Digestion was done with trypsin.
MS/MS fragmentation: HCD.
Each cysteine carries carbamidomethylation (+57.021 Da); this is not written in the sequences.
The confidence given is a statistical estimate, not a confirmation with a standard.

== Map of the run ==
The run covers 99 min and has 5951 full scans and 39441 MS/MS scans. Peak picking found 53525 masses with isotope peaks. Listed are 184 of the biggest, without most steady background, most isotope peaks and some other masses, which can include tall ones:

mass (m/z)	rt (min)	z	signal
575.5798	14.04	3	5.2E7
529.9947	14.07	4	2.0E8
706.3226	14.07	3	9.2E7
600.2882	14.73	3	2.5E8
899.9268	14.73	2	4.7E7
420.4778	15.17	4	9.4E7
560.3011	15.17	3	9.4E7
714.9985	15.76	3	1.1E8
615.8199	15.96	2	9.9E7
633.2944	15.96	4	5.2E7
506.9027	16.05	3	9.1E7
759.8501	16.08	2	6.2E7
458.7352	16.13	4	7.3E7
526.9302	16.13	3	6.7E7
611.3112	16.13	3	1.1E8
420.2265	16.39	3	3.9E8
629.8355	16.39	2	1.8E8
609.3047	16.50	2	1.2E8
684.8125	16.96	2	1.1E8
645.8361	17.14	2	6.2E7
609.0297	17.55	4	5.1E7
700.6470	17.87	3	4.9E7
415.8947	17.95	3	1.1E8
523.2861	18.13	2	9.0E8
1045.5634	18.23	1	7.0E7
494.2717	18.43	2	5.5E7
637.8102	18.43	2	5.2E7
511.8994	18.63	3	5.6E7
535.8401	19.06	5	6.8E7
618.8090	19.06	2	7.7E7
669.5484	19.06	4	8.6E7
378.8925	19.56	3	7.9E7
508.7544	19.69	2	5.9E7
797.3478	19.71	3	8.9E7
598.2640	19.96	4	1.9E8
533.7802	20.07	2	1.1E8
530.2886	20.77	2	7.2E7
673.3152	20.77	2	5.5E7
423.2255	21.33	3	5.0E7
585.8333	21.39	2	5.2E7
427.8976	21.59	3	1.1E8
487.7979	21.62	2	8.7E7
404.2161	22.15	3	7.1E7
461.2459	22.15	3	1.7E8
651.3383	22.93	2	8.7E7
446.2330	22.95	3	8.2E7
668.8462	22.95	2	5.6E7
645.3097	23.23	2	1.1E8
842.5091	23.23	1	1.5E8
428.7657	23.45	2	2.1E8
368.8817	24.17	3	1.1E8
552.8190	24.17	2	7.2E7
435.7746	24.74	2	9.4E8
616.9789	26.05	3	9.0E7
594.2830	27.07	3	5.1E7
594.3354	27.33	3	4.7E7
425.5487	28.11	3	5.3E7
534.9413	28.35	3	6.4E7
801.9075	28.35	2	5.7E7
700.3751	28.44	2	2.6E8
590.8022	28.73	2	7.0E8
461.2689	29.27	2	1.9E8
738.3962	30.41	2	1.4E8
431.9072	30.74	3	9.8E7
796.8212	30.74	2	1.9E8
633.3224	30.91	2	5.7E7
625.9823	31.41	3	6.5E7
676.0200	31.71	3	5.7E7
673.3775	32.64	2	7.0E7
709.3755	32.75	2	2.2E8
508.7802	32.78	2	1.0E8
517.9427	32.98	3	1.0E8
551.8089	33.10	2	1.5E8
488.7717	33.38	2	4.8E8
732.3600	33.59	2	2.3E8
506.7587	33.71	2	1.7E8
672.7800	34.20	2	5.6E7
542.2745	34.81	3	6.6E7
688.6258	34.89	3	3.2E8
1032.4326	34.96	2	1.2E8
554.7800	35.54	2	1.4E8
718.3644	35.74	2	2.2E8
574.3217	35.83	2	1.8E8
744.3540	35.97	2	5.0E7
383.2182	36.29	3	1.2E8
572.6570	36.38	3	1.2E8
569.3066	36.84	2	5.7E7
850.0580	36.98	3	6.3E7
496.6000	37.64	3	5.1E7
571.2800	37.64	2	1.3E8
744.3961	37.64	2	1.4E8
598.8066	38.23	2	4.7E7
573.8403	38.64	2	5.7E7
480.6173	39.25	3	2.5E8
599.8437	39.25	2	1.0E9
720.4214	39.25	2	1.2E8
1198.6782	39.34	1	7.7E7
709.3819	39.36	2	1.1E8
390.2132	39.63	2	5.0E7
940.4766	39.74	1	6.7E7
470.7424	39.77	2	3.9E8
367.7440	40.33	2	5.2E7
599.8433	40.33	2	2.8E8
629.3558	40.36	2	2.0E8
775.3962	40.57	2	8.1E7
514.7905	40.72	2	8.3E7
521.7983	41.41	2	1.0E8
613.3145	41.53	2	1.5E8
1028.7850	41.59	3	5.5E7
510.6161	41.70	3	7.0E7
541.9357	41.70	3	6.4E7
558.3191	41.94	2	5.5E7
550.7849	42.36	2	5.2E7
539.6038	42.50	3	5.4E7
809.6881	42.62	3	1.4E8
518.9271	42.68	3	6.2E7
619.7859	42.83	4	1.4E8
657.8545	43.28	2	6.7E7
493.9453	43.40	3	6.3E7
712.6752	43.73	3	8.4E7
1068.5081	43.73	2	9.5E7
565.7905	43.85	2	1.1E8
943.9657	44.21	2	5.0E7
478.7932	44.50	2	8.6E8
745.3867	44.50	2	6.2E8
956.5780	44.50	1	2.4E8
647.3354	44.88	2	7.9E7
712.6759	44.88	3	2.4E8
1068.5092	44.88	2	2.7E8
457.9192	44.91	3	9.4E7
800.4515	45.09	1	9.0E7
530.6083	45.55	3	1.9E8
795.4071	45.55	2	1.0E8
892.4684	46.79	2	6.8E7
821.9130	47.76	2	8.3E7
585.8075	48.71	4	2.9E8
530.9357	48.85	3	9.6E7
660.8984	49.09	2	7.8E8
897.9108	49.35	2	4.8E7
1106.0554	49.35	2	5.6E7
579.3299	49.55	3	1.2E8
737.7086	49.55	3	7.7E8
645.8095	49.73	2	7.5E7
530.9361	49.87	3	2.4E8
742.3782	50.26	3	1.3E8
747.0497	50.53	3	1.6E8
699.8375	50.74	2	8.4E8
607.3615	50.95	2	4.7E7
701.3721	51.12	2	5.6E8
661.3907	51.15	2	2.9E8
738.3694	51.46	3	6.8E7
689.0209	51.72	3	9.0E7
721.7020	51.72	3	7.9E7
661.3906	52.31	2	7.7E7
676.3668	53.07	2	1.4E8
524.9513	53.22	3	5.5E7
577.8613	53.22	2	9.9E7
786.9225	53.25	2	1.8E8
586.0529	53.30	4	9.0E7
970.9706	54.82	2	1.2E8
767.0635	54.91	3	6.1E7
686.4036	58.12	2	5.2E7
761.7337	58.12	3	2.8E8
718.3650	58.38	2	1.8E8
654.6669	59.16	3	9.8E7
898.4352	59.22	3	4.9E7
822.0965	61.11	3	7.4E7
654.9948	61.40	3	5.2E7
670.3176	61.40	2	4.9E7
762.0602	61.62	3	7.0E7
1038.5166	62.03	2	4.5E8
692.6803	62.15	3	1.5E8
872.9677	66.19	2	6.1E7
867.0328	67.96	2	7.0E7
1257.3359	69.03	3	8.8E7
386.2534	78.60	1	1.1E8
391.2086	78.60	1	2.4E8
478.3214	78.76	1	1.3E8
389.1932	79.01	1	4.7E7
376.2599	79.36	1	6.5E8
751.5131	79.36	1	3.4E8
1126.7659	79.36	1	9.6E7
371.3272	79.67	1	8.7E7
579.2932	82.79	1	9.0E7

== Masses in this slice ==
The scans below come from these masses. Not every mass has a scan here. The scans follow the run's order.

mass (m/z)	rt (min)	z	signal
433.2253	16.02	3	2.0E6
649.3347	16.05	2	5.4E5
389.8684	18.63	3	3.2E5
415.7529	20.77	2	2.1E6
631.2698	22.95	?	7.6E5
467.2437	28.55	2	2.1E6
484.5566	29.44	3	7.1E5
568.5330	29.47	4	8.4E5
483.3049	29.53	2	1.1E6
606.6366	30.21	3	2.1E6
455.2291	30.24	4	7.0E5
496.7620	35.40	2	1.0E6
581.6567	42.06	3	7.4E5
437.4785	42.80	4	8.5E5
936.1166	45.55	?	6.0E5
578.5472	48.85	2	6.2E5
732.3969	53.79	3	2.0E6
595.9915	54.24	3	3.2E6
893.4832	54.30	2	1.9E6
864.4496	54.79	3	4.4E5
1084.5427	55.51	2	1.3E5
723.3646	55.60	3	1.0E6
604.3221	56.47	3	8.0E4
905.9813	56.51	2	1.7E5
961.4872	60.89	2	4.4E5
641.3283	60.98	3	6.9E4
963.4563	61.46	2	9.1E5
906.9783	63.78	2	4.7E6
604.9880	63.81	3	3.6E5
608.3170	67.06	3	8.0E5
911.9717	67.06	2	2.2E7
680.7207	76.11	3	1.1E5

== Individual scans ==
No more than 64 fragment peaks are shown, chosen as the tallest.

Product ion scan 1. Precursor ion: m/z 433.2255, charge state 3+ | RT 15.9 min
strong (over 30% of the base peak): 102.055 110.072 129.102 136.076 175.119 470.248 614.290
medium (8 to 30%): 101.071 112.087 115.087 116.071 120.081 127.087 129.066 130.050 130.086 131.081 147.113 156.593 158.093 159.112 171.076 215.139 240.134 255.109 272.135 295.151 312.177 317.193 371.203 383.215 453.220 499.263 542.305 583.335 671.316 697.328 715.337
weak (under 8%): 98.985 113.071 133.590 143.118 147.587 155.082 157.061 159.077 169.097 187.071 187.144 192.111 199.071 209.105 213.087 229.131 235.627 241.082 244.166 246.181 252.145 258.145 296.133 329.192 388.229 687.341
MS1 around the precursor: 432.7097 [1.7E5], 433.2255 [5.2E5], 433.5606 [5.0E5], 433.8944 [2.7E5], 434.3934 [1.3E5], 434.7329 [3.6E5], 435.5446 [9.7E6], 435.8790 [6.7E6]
Ion assignments:
y1 175.119
y2 312.177
y2²⁺ 156.593
y3 383.215
y3²⁺ 192.111
y4 470.248
y4²⁺ 235.627
y5 583.335
b2 272.135
b3 371.203
b4 499.263
b5 614.290
b6 715.337
y1-NH3 158.093
y2-NH3 295.151
y4-NH3 453.220
b2-NH3 255.109
b6-H2O 697.328
a6 687.341
int SA-CO 131.081
int SA 159.077
int TL-CO 187.144
int AH 209.105
int TL 215.139
int SAH 296.133
imm. Q 101.071
imm. H 110.072
imm. R-NH3 112.087
Best hit: DRVQDTLSAHR
ID confidence: confident, 99%

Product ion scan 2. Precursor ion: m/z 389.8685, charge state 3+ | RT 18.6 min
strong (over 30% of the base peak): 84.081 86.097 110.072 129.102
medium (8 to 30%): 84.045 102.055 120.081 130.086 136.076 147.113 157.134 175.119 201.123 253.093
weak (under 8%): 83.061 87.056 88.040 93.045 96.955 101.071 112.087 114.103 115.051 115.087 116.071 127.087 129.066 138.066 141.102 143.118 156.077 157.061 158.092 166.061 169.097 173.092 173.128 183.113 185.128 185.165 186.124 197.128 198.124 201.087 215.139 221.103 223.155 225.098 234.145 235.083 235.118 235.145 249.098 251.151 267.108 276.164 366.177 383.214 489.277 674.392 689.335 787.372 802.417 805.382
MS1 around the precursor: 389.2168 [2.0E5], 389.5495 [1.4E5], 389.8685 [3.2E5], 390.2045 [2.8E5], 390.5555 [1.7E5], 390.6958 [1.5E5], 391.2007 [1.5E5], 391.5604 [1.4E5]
Ion assignments:
y1 175.119
y2 276.164
y5 689.335
y6 802.417
b3 366.177
y1-NH3 158.092
a2 201.123
int HI-CO 223.155
int DH-CO 225.098
int EH-H2O 249.098
int HI 251.151
int DH 253.093
int EH 267.108
imm. E-H2O 84.045
imm. L/I 86.097
imm. D 88.040
imm. E 102.055
imm. H 110.072
imm. R-NH3 112.087
imm. F 120.081
Best hit: IDHIFEHTR
ID confidence: probable, 90%

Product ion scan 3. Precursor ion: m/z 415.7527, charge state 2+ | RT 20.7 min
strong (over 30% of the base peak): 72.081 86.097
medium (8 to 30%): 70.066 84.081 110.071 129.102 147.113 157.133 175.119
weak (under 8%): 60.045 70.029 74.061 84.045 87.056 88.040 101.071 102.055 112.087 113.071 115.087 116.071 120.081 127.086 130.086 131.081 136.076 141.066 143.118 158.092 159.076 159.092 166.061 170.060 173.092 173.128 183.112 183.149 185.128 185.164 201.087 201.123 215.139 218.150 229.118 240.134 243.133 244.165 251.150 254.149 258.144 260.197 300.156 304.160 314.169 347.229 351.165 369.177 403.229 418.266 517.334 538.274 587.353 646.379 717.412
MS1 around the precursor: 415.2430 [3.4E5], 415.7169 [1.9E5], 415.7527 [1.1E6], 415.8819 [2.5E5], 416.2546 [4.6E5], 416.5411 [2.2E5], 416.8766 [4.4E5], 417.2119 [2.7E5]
Ion assignments:
y1 147.113
y2 260.197
y3 347.229
y4 418.266
y5 517.334
y6 646.379
y7 717.412
b2 185.128
b3 314.169
y1-H2O 129.102
y1-NH3 130.086
y4-NH3²⁺ 201.123
a2 157.133
int AS-CO 131.081
int AS-H2O 141.066
int AS 159.076
int AE-CO 173.092
int AE 201.087
int EV 229.118
int VAS-H2O 240.134
int VAS 258.144
int AEV 300.156
imm. S 60.045
imm. V 72.081
imm. E-H2O 84.045
imm. K-NH3 84.081
imm. L/I 86.097
imm. E 102.055
Best hit: LAEVASLK
ID confidence: confident, 99%

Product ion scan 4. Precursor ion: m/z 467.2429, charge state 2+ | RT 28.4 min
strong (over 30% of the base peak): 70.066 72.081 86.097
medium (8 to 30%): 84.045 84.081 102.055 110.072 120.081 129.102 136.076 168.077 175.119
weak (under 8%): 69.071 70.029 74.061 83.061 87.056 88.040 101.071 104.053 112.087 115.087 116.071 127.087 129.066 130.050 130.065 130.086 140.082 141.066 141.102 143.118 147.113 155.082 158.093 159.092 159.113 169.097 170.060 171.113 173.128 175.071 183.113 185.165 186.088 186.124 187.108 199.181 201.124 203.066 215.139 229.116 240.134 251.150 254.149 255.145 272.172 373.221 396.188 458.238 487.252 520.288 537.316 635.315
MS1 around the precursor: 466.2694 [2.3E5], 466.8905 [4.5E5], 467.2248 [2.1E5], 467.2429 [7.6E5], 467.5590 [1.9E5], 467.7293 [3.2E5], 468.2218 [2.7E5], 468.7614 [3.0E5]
Ion assignments:
y1 175.119
y2 272.172
y3 373.221
y4 520.288
y5 635.315
b2 186.088
y2-NH3 255.145
b2-H2O 168.077
b4-H2O 396.188
a1 101.071
a2 158.093
prec-H2O²⁺ 458.238
int GL-CO 143.118
int GL 171.113
int LD-CO 201.124
int LD 229.116
imm. P 70.066
imm. T 74.061
imm. Q-NH3 84.045
imm. L/I 86.097
imm. D 88.040
imm. R-NH3 112.087
imm. F 120.081
Best hit: QGLDFTPR
ID confidence: confident, 99%

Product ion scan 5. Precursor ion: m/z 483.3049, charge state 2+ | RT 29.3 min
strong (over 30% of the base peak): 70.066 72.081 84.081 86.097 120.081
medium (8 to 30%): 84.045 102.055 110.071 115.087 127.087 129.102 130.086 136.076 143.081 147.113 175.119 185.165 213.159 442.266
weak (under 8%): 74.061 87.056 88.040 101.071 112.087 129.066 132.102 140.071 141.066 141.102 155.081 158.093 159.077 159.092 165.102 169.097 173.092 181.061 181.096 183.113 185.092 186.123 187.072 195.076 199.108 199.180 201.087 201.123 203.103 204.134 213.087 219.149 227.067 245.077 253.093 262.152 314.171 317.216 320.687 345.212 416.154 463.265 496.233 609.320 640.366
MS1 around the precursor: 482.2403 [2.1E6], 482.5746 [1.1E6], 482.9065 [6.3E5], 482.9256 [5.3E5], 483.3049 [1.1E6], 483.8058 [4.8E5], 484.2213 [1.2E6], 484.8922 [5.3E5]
Ion assignments:
y1 147.113
y3 345.212
y4 442.266
y6 640.366
y6²⁺ 320.687
b2 213.159
y1-H2O 129.102
y1-NH3 130.086
a2 185.165
int PT-H2O 181.096
int PT 199.108
imm. P 70.066
imm. V 72.081
imm. T 74.061
imm. K-NH3 84.081
imm. L/I 86.097
Best hit: VLLPTPPTK
ID confidence: confident, 98%

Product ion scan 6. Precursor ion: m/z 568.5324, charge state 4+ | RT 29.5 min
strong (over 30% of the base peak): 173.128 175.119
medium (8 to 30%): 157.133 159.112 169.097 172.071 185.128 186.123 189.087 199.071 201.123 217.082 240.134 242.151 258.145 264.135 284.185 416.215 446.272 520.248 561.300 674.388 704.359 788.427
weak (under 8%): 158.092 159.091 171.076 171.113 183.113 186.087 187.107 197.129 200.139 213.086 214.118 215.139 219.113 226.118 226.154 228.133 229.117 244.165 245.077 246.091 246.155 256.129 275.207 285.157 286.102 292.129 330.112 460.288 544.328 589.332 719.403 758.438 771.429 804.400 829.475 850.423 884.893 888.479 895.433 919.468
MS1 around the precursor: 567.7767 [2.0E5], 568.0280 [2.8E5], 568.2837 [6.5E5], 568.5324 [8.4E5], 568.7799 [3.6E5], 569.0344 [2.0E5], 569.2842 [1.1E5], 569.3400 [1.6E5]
Ion assignments:
y2 275.207
y4 460.288
y5 589.332
y6 704.359
y8 888.479
b2 201.123
b3 258.145
b2-H2O 183.113
b3-H2O 240.134
a2 173.128
int LGA 242.151
Best hit: SLGALAM(ox)VHAENGDAIDEGQKK via the M+1 peak
ID confidence: likely, 80%
Lower-ranked matches: SLGALAM(ox)VHAEN(deam)GDAIDEGQKK - unlikely, 5%
Either deamidation, or the instrument picked a heavier isotope.

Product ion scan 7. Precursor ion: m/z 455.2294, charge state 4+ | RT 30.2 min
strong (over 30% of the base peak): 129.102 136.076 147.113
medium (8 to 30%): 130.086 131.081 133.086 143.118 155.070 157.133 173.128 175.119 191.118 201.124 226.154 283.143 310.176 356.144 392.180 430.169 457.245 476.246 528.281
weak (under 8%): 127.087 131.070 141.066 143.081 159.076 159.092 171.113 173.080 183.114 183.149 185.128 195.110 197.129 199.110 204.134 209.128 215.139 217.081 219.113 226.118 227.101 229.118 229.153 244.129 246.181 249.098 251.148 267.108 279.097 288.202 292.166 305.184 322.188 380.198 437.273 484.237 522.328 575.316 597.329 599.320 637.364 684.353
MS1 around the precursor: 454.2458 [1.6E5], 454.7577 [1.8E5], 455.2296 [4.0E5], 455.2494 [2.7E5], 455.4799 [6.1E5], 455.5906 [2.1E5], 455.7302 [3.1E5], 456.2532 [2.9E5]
Ion assignments:
y1 147.113
y2 310.176
y3 457.245
y4 528.281
y5 599.320
b2 226.154
b4 484.237
b5 597.329
b6 684.353
y1-H2O 129.102
y1-NH3 130.086
y2-H2O 292.166
b2-NH3 209.128
int PEE 356.144
imm. Y 136.076
Best hit: KPEEISKDEYAAFYK
ID confidence: probable, 90%
Lower-ranked matches: KPEEIGKEEYSAFYK - unlikely, 5%
Different peptides fit this precursor.

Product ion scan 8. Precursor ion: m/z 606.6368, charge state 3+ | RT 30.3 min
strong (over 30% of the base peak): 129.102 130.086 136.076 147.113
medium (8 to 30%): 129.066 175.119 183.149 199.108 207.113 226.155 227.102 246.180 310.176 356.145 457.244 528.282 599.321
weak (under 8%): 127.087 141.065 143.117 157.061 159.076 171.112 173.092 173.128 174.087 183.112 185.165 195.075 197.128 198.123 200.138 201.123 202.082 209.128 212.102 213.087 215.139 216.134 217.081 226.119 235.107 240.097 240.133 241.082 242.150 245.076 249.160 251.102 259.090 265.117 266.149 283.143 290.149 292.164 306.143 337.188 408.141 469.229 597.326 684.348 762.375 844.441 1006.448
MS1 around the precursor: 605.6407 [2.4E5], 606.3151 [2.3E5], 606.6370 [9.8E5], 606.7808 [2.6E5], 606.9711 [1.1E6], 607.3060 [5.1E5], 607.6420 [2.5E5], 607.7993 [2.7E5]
The same neutral mass as scan 7, in a different charge state and at about the same time. Recurring here: scan 7's b2, b5, b6, y1, y2, y3, y4 and y5.
Ion assignments:
y1 147.113
y2 310.176
y3 457.244
y4 528.282
y5 599.321
y6 762.375
y8 1006.448
b2 226.155
b5 597.326
b6 684.348
y1-H2O 129.102
y1-NH3 130.086
y2-H2O 292.164
b2-NH3 209.128
b3-H2O 337.188
int AAF 290.149
int YAA 306.143
int PEE 356.145
int DEY 408.141
int PEEI 469.229
imm. Y 136.076
Best hit: KPEEISKDEYAAFYK
ID confidence: confident, 99%

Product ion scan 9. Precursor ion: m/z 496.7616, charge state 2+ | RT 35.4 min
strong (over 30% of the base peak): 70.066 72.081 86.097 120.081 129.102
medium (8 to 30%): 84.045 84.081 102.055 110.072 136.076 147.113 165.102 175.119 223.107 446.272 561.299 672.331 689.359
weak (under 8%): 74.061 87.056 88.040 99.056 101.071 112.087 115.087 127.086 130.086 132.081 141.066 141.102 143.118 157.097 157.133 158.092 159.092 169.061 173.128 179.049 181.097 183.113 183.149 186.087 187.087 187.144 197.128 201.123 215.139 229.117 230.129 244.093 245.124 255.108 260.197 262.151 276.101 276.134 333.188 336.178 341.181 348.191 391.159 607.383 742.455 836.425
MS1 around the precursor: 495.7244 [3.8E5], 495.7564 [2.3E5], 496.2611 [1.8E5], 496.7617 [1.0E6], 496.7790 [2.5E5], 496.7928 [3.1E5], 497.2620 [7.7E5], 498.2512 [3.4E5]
Ion assignments:
y1 175.119
y2 262.151
y3 333.188
y4 446.272
y5 561.299
y6 689.359
y7 836.425
b2 157.097
y1-NH3 158.092
y2-NH3 245.124
y6-NH3 672.331
y6-H2O²⁺ 336.178
a2 129.102
int DI-CO 201.123
int DI 229.117
int QD 244.093
int FQ 276.134
int FQD 391.159
imm. V 72.081
imm. Q-NH3 84.045
imm. L/I 86.097
imm. D 88.040
imm. Q 101.071
imm. R-NH3 112.087
imm. F 120.081
Best hit: GVFQDIASR
ID confidence: confident, 99%

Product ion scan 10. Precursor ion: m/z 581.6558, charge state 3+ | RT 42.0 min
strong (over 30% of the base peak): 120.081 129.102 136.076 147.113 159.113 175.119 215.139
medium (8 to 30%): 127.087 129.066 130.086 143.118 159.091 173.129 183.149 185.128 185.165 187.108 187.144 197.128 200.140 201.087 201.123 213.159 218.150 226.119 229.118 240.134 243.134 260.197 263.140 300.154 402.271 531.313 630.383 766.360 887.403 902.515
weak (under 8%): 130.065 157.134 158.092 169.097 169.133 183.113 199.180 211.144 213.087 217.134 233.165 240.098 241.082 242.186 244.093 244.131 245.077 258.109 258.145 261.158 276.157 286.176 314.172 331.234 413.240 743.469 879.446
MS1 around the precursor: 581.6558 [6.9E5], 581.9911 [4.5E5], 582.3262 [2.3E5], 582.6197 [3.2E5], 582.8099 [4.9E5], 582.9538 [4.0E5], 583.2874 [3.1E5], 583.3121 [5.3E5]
Ion assignments:
y1 147.113
y2 218.150
y3 331.234
y4 402.271
y5 531.313
y6 630.383
y7 743.469
b2 243.134
b8 887.403
y1-H2O 129.102
y1-NH3 130.086
y2-H2O 200.140
y2-NH3 201.123
a2 215.139
int VEA 300.154
int EAI 314.172
int LVEA 413.240
Best hit: LEEQKGSDILVEAIAK
ID confidence: confident, 99%

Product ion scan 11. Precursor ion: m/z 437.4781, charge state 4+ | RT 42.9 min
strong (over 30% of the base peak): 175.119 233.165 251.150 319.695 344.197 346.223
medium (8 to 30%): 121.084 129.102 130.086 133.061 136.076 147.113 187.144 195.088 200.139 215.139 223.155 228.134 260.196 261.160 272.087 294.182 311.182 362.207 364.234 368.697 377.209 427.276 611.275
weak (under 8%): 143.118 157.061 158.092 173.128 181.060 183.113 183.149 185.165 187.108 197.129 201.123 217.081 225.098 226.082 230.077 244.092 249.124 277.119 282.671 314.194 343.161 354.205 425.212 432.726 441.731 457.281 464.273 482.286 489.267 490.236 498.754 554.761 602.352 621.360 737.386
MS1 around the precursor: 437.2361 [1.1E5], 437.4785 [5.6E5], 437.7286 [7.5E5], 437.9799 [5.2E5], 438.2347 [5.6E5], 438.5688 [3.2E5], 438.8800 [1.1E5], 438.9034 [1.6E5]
Ion assignments:
y1 175.119
y5²⁺ 319.695
y6²⁺ 377.209
y7²⁺ 441.731
y8²⁺ 498.754
b2 261.160
b3 362.207
y1-NH3 158.092
y2-NH3 314.194
y3-NH3 427.276
y4-NH3²⁺ 282.671
y5-NH3 621.360
y5-NH3²⁺ 311.182
y6-NH3²⁺ 368.697
y7-H2O²⁺ 432.726
y8-NH3²⁺ 490.236
y9-NH3²⁺ 554.761
b3-H2O 344.197
b4-H2O 457.281
a2 233.165
int LT-CO 187.144
int GH 195.088
int LT-H2O 197.129
int LT 215.139
int HI-CO 223.155
int EN-H2O 226.082
int EN 244.092
int FE-CO 249.124
int HI 251.150
int FE 277.119
int GHIR 464.273
Best hit: FLTLFENEN(deam)GHIRR
ID confidence: confident, 99%

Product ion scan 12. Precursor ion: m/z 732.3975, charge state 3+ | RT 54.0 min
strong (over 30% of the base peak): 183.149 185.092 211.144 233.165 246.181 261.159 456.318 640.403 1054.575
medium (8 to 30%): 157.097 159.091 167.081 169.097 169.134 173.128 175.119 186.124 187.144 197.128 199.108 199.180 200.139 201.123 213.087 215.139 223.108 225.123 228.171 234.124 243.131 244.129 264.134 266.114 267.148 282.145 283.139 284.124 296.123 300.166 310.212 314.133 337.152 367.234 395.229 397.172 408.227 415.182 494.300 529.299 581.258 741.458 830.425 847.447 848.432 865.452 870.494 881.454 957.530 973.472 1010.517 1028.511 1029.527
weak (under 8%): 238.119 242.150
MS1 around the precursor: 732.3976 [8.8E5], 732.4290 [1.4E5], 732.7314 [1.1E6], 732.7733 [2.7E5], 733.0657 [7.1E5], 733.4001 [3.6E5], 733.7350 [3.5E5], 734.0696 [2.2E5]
Ion assignments: none
Best hit: not identified

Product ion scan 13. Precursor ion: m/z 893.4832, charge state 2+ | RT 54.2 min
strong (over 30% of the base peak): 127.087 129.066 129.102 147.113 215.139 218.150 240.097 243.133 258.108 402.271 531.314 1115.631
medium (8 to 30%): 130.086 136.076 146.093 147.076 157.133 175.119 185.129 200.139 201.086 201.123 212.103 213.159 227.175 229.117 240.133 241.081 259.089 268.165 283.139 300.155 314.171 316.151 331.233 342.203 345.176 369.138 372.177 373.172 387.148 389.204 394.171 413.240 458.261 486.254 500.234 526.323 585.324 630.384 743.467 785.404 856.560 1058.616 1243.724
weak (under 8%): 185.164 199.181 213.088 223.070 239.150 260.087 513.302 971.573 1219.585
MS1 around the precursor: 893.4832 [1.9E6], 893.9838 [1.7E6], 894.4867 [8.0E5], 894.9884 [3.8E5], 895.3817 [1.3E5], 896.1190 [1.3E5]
Compared with scan 10, the neutral mass is about 43.01 Da heavier. Shared peaks include that scan's b2, y1, y2, y3, y4, y5, y6 and y7.
Ion assignments:
y1 147.113
y2 218.150
y3 331.233
y4 402.271
y5 531.314
y6 630.384
y7 743.467
y9 971.573
y10 1058.616
y11 1115.631
b2 243.133
b3 372.177
b4 500.234
y1-H2O 129.102
y1-NH3 130.086
y2-H2O 200.139
y2-NH3 201.123
y5-H2O 513.302
a2 215.139
int AI-CO 157.133
int AI 185.129
int LV-CO 185.164
int IL-CO 199.181
int EA 201.086
int LV 213.159
int IL 227.175
int DI 229.117
int EQ-H2O 240.097
int EQ 258.108
int GSD 260.087
int VEA 300.155
int EAI 314.171
int SDI 316.151
int DIL 342.203
int EEQ-H2O 369.138
int GSDI 373.172
int EEQ 387.148
int LVEA 413.240
Best hit: LEEQK(carb)GSDILVEAIAK
ID confidence: probable, 90%

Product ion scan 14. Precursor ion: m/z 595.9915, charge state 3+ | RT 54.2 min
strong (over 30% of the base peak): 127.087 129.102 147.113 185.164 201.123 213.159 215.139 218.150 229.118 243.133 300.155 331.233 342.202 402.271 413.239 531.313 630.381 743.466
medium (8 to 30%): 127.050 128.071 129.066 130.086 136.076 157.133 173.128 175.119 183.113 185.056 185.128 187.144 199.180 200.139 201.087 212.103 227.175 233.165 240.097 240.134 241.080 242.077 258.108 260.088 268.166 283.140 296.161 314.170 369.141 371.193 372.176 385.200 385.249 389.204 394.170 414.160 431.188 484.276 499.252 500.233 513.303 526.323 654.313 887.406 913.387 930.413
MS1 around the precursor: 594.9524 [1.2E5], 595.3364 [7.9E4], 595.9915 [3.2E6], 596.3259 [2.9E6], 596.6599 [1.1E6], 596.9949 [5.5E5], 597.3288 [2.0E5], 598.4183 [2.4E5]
Same neutral mass as scan 13, in a different charge state and at about the same time. The peaks in common include scan 13's b4, y1, y2, y3, y4, y5, y6 and y7.
Ion assignments:
y1 147.113
y2 218.150
y3 331.233
y4 402.271
y5 531.313
y6 630.381
y7 743.466
b2 243.133
b3 372.176
b4 500.233
b8 930.413
y1-H2O 129.102
y1-NH3 130.086
y2-H2O 200.139
y2-NH3 201.123
y5-H2O 513.303
b5-NH3 654.313
b8-NH3 913.387
a2 215.139
int AI-CO 157.133
int AI 185.128
int LV-CO 185.164
int IL-CO 199.180
int EA 201.087
int LV 213.159
int IL 227.175
int DI 229.118
int EQ-H2O 240.097
int GSD-H2O 242.077
int EQ 258.108
int GSD 260.088
int EAI-H2O 296.161
int VEA 300.155
int EAI 314.170
int DIL 342.202
int LVEA 413.239
int K(carb)GSD 431.188
Best hit: LEEQK(carb)GSDILVEAIAK
ID confidence: probable, 90%

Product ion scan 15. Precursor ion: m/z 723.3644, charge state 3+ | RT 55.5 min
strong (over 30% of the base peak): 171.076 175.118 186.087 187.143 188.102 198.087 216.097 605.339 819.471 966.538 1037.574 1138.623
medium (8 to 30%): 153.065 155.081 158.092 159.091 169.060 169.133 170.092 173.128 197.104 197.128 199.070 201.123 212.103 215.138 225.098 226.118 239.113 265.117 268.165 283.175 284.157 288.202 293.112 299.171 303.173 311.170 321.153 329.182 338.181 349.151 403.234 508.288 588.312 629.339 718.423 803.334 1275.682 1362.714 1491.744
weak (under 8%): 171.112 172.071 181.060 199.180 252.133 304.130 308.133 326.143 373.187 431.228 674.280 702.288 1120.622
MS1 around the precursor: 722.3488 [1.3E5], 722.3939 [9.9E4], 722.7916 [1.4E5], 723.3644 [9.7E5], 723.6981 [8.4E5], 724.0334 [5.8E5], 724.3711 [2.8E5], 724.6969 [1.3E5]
Ion assignments:
y1 175.118
y2 338.181
y4 508.288
y5 605.339
y5²⁺ 303.173
y6 718.423
y7 819.471
y8 966.538
y9 1037.574
y10 1138.623
y11 1275.682
y12 1362.714
y13 1491.744
b2 216.097
b3 329.182
y1-NH3 158.092
y2-NH3 321.153
y5-NH3 588.312
y10-H2O 1120.622
y11-H2O²⁺ 629.339
b2-H2O 198.087
b2-NH3 199.070
b3-H2O 311.170
a2 188.102
int PG 155.081
int IG 171.112
int GQ 186.087
int TI-CO 187.143
int SH-CO 197.104
int TI-H2O 197.128
int TI 215.138
int SH 225.098
int HT 239.113
int YE-CO 265.117
int LPG 268.165
int YE 293.112
int IGQ 299.171
int SHT-H2O 308.133
int SHT 326.143
int GQY 349.151
int PGLY 431.228
Best hit: NTIGQYESHTAFTLPGLYR
ID confidence: confident, 99%

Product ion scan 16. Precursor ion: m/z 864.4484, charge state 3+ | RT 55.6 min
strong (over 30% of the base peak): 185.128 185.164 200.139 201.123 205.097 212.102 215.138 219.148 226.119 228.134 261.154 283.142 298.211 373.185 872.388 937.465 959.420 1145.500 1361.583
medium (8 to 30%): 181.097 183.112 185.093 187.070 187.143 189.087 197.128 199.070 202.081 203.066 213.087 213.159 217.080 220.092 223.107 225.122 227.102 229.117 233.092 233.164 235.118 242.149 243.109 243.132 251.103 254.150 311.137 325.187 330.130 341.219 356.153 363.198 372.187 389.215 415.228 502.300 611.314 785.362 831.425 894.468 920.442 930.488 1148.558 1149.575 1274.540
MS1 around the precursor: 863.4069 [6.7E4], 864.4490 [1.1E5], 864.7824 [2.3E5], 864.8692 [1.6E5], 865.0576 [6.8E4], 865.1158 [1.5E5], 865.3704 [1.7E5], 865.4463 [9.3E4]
Ion assignments:
y2 261.154
y3 389.215
y4 502.300
y7 831.425
y8 930.488
b2 201.123
b7 937.465
b9 1148.558
y3-NH3 372.187
b2-H2O 183.112
b7-NH3 920.442
Best hit: ISK(succ)EHLEPNLEGLTVEEAIQNK
ID confidence: possible, 40%
Lower-ranked matches: something else - possible, 60%

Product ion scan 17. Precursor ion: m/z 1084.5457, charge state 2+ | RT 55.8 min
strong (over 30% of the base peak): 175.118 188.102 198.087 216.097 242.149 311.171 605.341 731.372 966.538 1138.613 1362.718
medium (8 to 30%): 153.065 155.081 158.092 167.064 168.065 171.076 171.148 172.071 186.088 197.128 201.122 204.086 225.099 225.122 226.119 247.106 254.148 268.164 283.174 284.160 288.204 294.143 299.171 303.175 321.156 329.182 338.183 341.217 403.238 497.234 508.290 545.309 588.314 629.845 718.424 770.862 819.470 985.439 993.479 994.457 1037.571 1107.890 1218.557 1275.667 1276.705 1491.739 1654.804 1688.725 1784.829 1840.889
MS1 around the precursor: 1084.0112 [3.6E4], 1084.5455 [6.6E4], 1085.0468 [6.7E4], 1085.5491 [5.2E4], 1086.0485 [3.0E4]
Same neutral mass as scan 15, at another charge and at about the same time. The peaks in common include scan 15's y6, y7, y8, y9, y10, y11, y12 and y13.
Ion assignments:
y1 175.118
y2 338.183
y4 508.290
y5 605.341
y6 718.424
y7 819.470
y8 966.538
y9 1037.571
y10 1138.613
y11 1275.667
y12 1362.718
y13 1491.739
y14 1654.804
b2 216.097
b3 329.182
y1-NH3 158.092
y2-NH3 321.156
y5-NH3 588.314
b2-H2O 198.087
b3-H2O 311.171
b5-NH3 497.234
a2 188.102
int PG 155.081
int GQ 186.088
int SH 225.099
int LPG 268.164
int IGQ 299.171
Best hit: NTIGQYESHTAFTLPGLYR
ID confidence: confident, 99%

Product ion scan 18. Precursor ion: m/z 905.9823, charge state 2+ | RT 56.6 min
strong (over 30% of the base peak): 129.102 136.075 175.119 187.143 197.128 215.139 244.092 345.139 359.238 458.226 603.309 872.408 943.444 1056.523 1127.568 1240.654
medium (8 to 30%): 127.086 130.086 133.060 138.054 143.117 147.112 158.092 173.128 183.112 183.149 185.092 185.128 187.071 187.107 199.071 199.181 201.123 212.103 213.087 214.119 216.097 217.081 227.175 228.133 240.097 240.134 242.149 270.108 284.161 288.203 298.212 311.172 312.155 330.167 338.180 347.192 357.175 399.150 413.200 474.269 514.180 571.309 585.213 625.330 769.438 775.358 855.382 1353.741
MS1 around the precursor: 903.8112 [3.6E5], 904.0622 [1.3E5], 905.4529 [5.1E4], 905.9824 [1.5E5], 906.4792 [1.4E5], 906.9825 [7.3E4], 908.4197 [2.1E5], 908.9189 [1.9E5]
Ion assignments:
y1 175.119
y2 288.203
y3 359.238
y4 474.269
y5 603.309
y7 775.358
y8 872.408
y9 943.444
y10 1056.523
y11 1127.568
y12 1240.654
y13 1353.741
b2 215.139
b3 330.167
b4 458.226
b5 571.309
y1-NH3 158.092
y8-NH3 855.382
b2-H2O 197.128
b3-H2O 312.155
a2 187.143
int LA 185.128
int DA 187.071
int TD-H2O 199.071
int IL-CO 199.181
int DQ-CO 216.097
int TD 217.081
int IL 227.175
int QI 242.149
int DQ 244.092
int PGD 270.108
int ILA 298.212
int TDQ 345.139
int DQI 357.175
int PGDE 399.150
int PGDED 514.180
int PGDEDA 585.213
Best hit: LTDQILAIAPGDEDALR
ID confidence: confident, 99%

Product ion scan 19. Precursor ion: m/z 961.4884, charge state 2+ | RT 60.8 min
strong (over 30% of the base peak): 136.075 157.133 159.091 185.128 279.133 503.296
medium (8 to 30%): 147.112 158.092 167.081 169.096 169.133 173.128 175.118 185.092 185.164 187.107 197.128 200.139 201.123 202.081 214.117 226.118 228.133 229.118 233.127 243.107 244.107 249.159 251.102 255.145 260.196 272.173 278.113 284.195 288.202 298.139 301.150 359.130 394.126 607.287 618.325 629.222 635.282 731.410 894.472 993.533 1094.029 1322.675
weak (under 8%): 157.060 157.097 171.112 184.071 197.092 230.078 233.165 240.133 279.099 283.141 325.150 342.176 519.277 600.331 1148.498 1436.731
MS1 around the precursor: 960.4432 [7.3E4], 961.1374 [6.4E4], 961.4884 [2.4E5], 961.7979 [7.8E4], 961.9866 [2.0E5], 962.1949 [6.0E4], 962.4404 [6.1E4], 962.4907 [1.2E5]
Ion assignments:
y1 147.112
y2 260.196
y4 503.296
y5 618.325
y6 731.410
y7 894.472
y8 993.533
y11 1322.675
b2 185.128
b3 284.195
a2 157.133
int NS-H2O 184.071
int QV-CO 200.139
int LD-CO 201.123
int NS 202.081
int VN 214.117
int QV 228.133
int LD 229.118
int NQ 243.107
int GW 244.107
int VNS-H2O 283.141
int VNS 301.150
int NQV 342.176
imm. Y 136.075
imm. W 159.091
Best hit: AIVNSDSNQVYLDGWLK
ID confidence: confident, 99%

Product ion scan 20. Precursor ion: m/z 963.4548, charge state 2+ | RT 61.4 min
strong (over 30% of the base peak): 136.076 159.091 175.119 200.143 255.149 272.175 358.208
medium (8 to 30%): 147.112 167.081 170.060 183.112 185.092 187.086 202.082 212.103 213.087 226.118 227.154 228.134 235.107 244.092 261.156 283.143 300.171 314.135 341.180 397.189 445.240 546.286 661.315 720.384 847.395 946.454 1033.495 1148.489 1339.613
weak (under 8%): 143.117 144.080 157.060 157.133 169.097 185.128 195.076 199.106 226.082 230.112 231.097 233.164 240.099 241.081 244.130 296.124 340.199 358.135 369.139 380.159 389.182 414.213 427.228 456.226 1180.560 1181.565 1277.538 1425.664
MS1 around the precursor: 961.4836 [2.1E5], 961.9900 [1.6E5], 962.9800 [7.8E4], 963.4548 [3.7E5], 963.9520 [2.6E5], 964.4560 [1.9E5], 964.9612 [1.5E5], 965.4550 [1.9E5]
Ion assignments:
y1 147.112
y2 261.156
y3 358.208
y4 445.240
y5 546.286
y6 661.315
y7 847.395
y8 946.454
y9 1033.495
y10 1180.560
y13 1425.664
b2 300.171
b3 414.213
y2-NH3 244.130
y3-H2O 340.199
y3-NH3 341.180
y4-H2O 427.228
b3-NH3 397.189
a2 272.175
int SP-H2O 167.081
int SP 185.092
int NS 202.082
int PN 212.103
int LN 228.134
int FS 235.107
imm. W 159.091
y10 13C 1181.565
Best hit: WLNSSSAFSVWDTSPNK
ID confidence: confident, 99%

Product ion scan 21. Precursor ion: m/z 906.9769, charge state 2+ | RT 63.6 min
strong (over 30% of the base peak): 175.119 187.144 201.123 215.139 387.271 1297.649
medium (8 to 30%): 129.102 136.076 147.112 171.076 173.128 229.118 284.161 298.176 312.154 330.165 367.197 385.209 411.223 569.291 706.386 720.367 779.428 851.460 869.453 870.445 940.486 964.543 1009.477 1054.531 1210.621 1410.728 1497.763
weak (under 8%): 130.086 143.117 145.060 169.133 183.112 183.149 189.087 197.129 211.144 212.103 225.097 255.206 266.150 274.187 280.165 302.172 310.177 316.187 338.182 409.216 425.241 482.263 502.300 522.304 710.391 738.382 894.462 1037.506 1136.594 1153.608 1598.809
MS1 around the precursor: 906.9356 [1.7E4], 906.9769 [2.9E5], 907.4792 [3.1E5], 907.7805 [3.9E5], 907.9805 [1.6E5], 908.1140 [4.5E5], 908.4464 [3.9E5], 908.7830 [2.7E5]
Ion assignments:
y1 175.119
y2 274.187
y3 387.271
y4 502.300
y6 706.386
y7 869.453
y8 940.486
y9 1054.531
y10 1153.608
y11 1210.621
y12 1297.649
y13 1410.728
y14 1497.763
y15 1598.809
b2 215.139
b3 316.187
y9-NH3 1037.506
b2-H2O 197.129
b3-H2O 298.176
b4-H2O 385.209
a2 187.144
int SG 145.060
int TS-H2O 171.076
int SL-CO 173.128
int SL-H2O 183.112
int TS 189.087
int SL 201.123
int DL 229.118
int LTS-H2O 284.161
int LTS 302.172
imm. Y 136.076
Best hit: TLTSLSGVNAYGFDLVR
ID confidence: confident, 99%

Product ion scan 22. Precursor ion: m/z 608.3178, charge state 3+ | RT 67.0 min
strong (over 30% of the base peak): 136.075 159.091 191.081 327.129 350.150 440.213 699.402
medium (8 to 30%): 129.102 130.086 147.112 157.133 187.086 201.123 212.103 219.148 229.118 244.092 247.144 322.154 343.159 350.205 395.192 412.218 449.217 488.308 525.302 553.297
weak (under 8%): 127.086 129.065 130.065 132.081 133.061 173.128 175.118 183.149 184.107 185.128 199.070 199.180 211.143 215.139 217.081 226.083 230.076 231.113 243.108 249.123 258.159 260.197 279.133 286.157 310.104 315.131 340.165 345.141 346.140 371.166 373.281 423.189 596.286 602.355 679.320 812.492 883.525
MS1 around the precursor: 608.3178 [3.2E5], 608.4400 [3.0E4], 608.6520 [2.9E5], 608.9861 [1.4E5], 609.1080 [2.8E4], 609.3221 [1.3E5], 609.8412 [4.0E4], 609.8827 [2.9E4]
Ion assignments:
y1 147.112
y2 260.197
y3 373.281
y4 488.308
y5 602.355
y6 699.402
y6²⁺ 350.205
y7 812.492
y8 883.525
b2 350.150
b3 449.217
b4 596.286
y1-H2O 129.102
y1-NH3 130.086
b5-H2O 679.320
a2 322.154
int DQA 315.131
int PND 327.129
int NDL 343.159
int TDQ 345.141
int LPND 440.213
int PNDLI 553.297
imm. Y 136.075
imm. W 159.091
Best hit: YWVFTDQALPNDLIK
ID confidence: confident, 99%

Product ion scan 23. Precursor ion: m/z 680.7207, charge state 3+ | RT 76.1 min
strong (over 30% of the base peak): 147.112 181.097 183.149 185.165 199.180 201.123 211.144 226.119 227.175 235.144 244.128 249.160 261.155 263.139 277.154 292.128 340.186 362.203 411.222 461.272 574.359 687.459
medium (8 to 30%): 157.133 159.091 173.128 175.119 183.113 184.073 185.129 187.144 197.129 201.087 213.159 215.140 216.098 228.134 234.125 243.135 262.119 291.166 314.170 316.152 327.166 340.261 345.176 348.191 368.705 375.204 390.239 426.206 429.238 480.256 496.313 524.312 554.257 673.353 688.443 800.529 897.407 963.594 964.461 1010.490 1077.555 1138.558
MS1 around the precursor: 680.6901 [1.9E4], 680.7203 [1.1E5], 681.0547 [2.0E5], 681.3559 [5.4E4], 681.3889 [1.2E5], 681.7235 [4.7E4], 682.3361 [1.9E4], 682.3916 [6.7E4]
Ion assignments:
y1 147.112
y2 261.155
y3 362.203
y4 461.272
y5 574.359
y7 800.529
y8 963.594
b2 263.139
b3 426.206
b4 554.257
b8 964.461
b9 1077.555
y2-NH3 244.128
y3-NH3 345.176
a2 235.144
int IEA 314.170
int PIE 340.186
int LLL 340.261
int ALY 348.191
int LYL 390.239
int PIEA 411.222
Best hit: YVYQPIEALYLLLVTNK
ID confidence: confident, 99%

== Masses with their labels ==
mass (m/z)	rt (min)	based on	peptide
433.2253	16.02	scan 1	DRVQDTLSAHR
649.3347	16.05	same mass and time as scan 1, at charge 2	DRVQDTLSAHR
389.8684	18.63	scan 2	IDHIFEHTR
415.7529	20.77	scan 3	LAEVASLK
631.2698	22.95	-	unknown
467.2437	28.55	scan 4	QGLDFTPR
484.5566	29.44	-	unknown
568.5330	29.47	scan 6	SLGALAM(ox)VHAENGDAIDEGQKK via the M+1 peak (uncertain)
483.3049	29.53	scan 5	VLLPTPPTK
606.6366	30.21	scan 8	KPEEISKDEYAAFYK
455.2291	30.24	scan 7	KPEEISKDEYAAFYK
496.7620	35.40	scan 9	GVFQDIASR
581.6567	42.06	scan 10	LEEQKGSDILVEAIAK
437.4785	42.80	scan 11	FLTLFENEN(deam)GHIRR
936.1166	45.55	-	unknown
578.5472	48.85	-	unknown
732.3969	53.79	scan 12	unknown
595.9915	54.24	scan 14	LEEQK(carb)GSDILVEAIAK
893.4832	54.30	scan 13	LEEQK(carb)GSDILVEAIAK
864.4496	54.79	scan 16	ISK(succ)EHLEPNLEGLTVEEAIQNK (only a guess)
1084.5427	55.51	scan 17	NTIGQYESHTAFTLPGLYR
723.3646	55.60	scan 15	NTIGQYESHTAFTLPGLYR
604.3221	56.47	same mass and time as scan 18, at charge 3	LTDQILAIAPGDEDALR
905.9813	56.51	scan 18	LTDQILAIAPGDEDALR
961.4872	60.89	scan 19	AIVNSDSNQVYLDGWLK
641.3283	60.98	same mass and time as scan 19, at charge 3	AIVNSDSNQVYLDGWLK
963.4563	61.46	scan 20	WLNSSSAFSVWDTSPNK
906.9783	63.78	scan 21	TLTSLSGVNAYGFDLVR
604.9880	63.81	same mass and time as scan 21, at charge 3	TLTSLSGVNAYGFDLVR
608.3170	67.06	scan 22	YWVFTDQALPNDLIK
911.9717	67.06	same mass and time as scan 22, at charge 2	YWVFTDQALPNDLIK
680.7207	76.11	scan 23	YVYQPIEALYLLLVTNK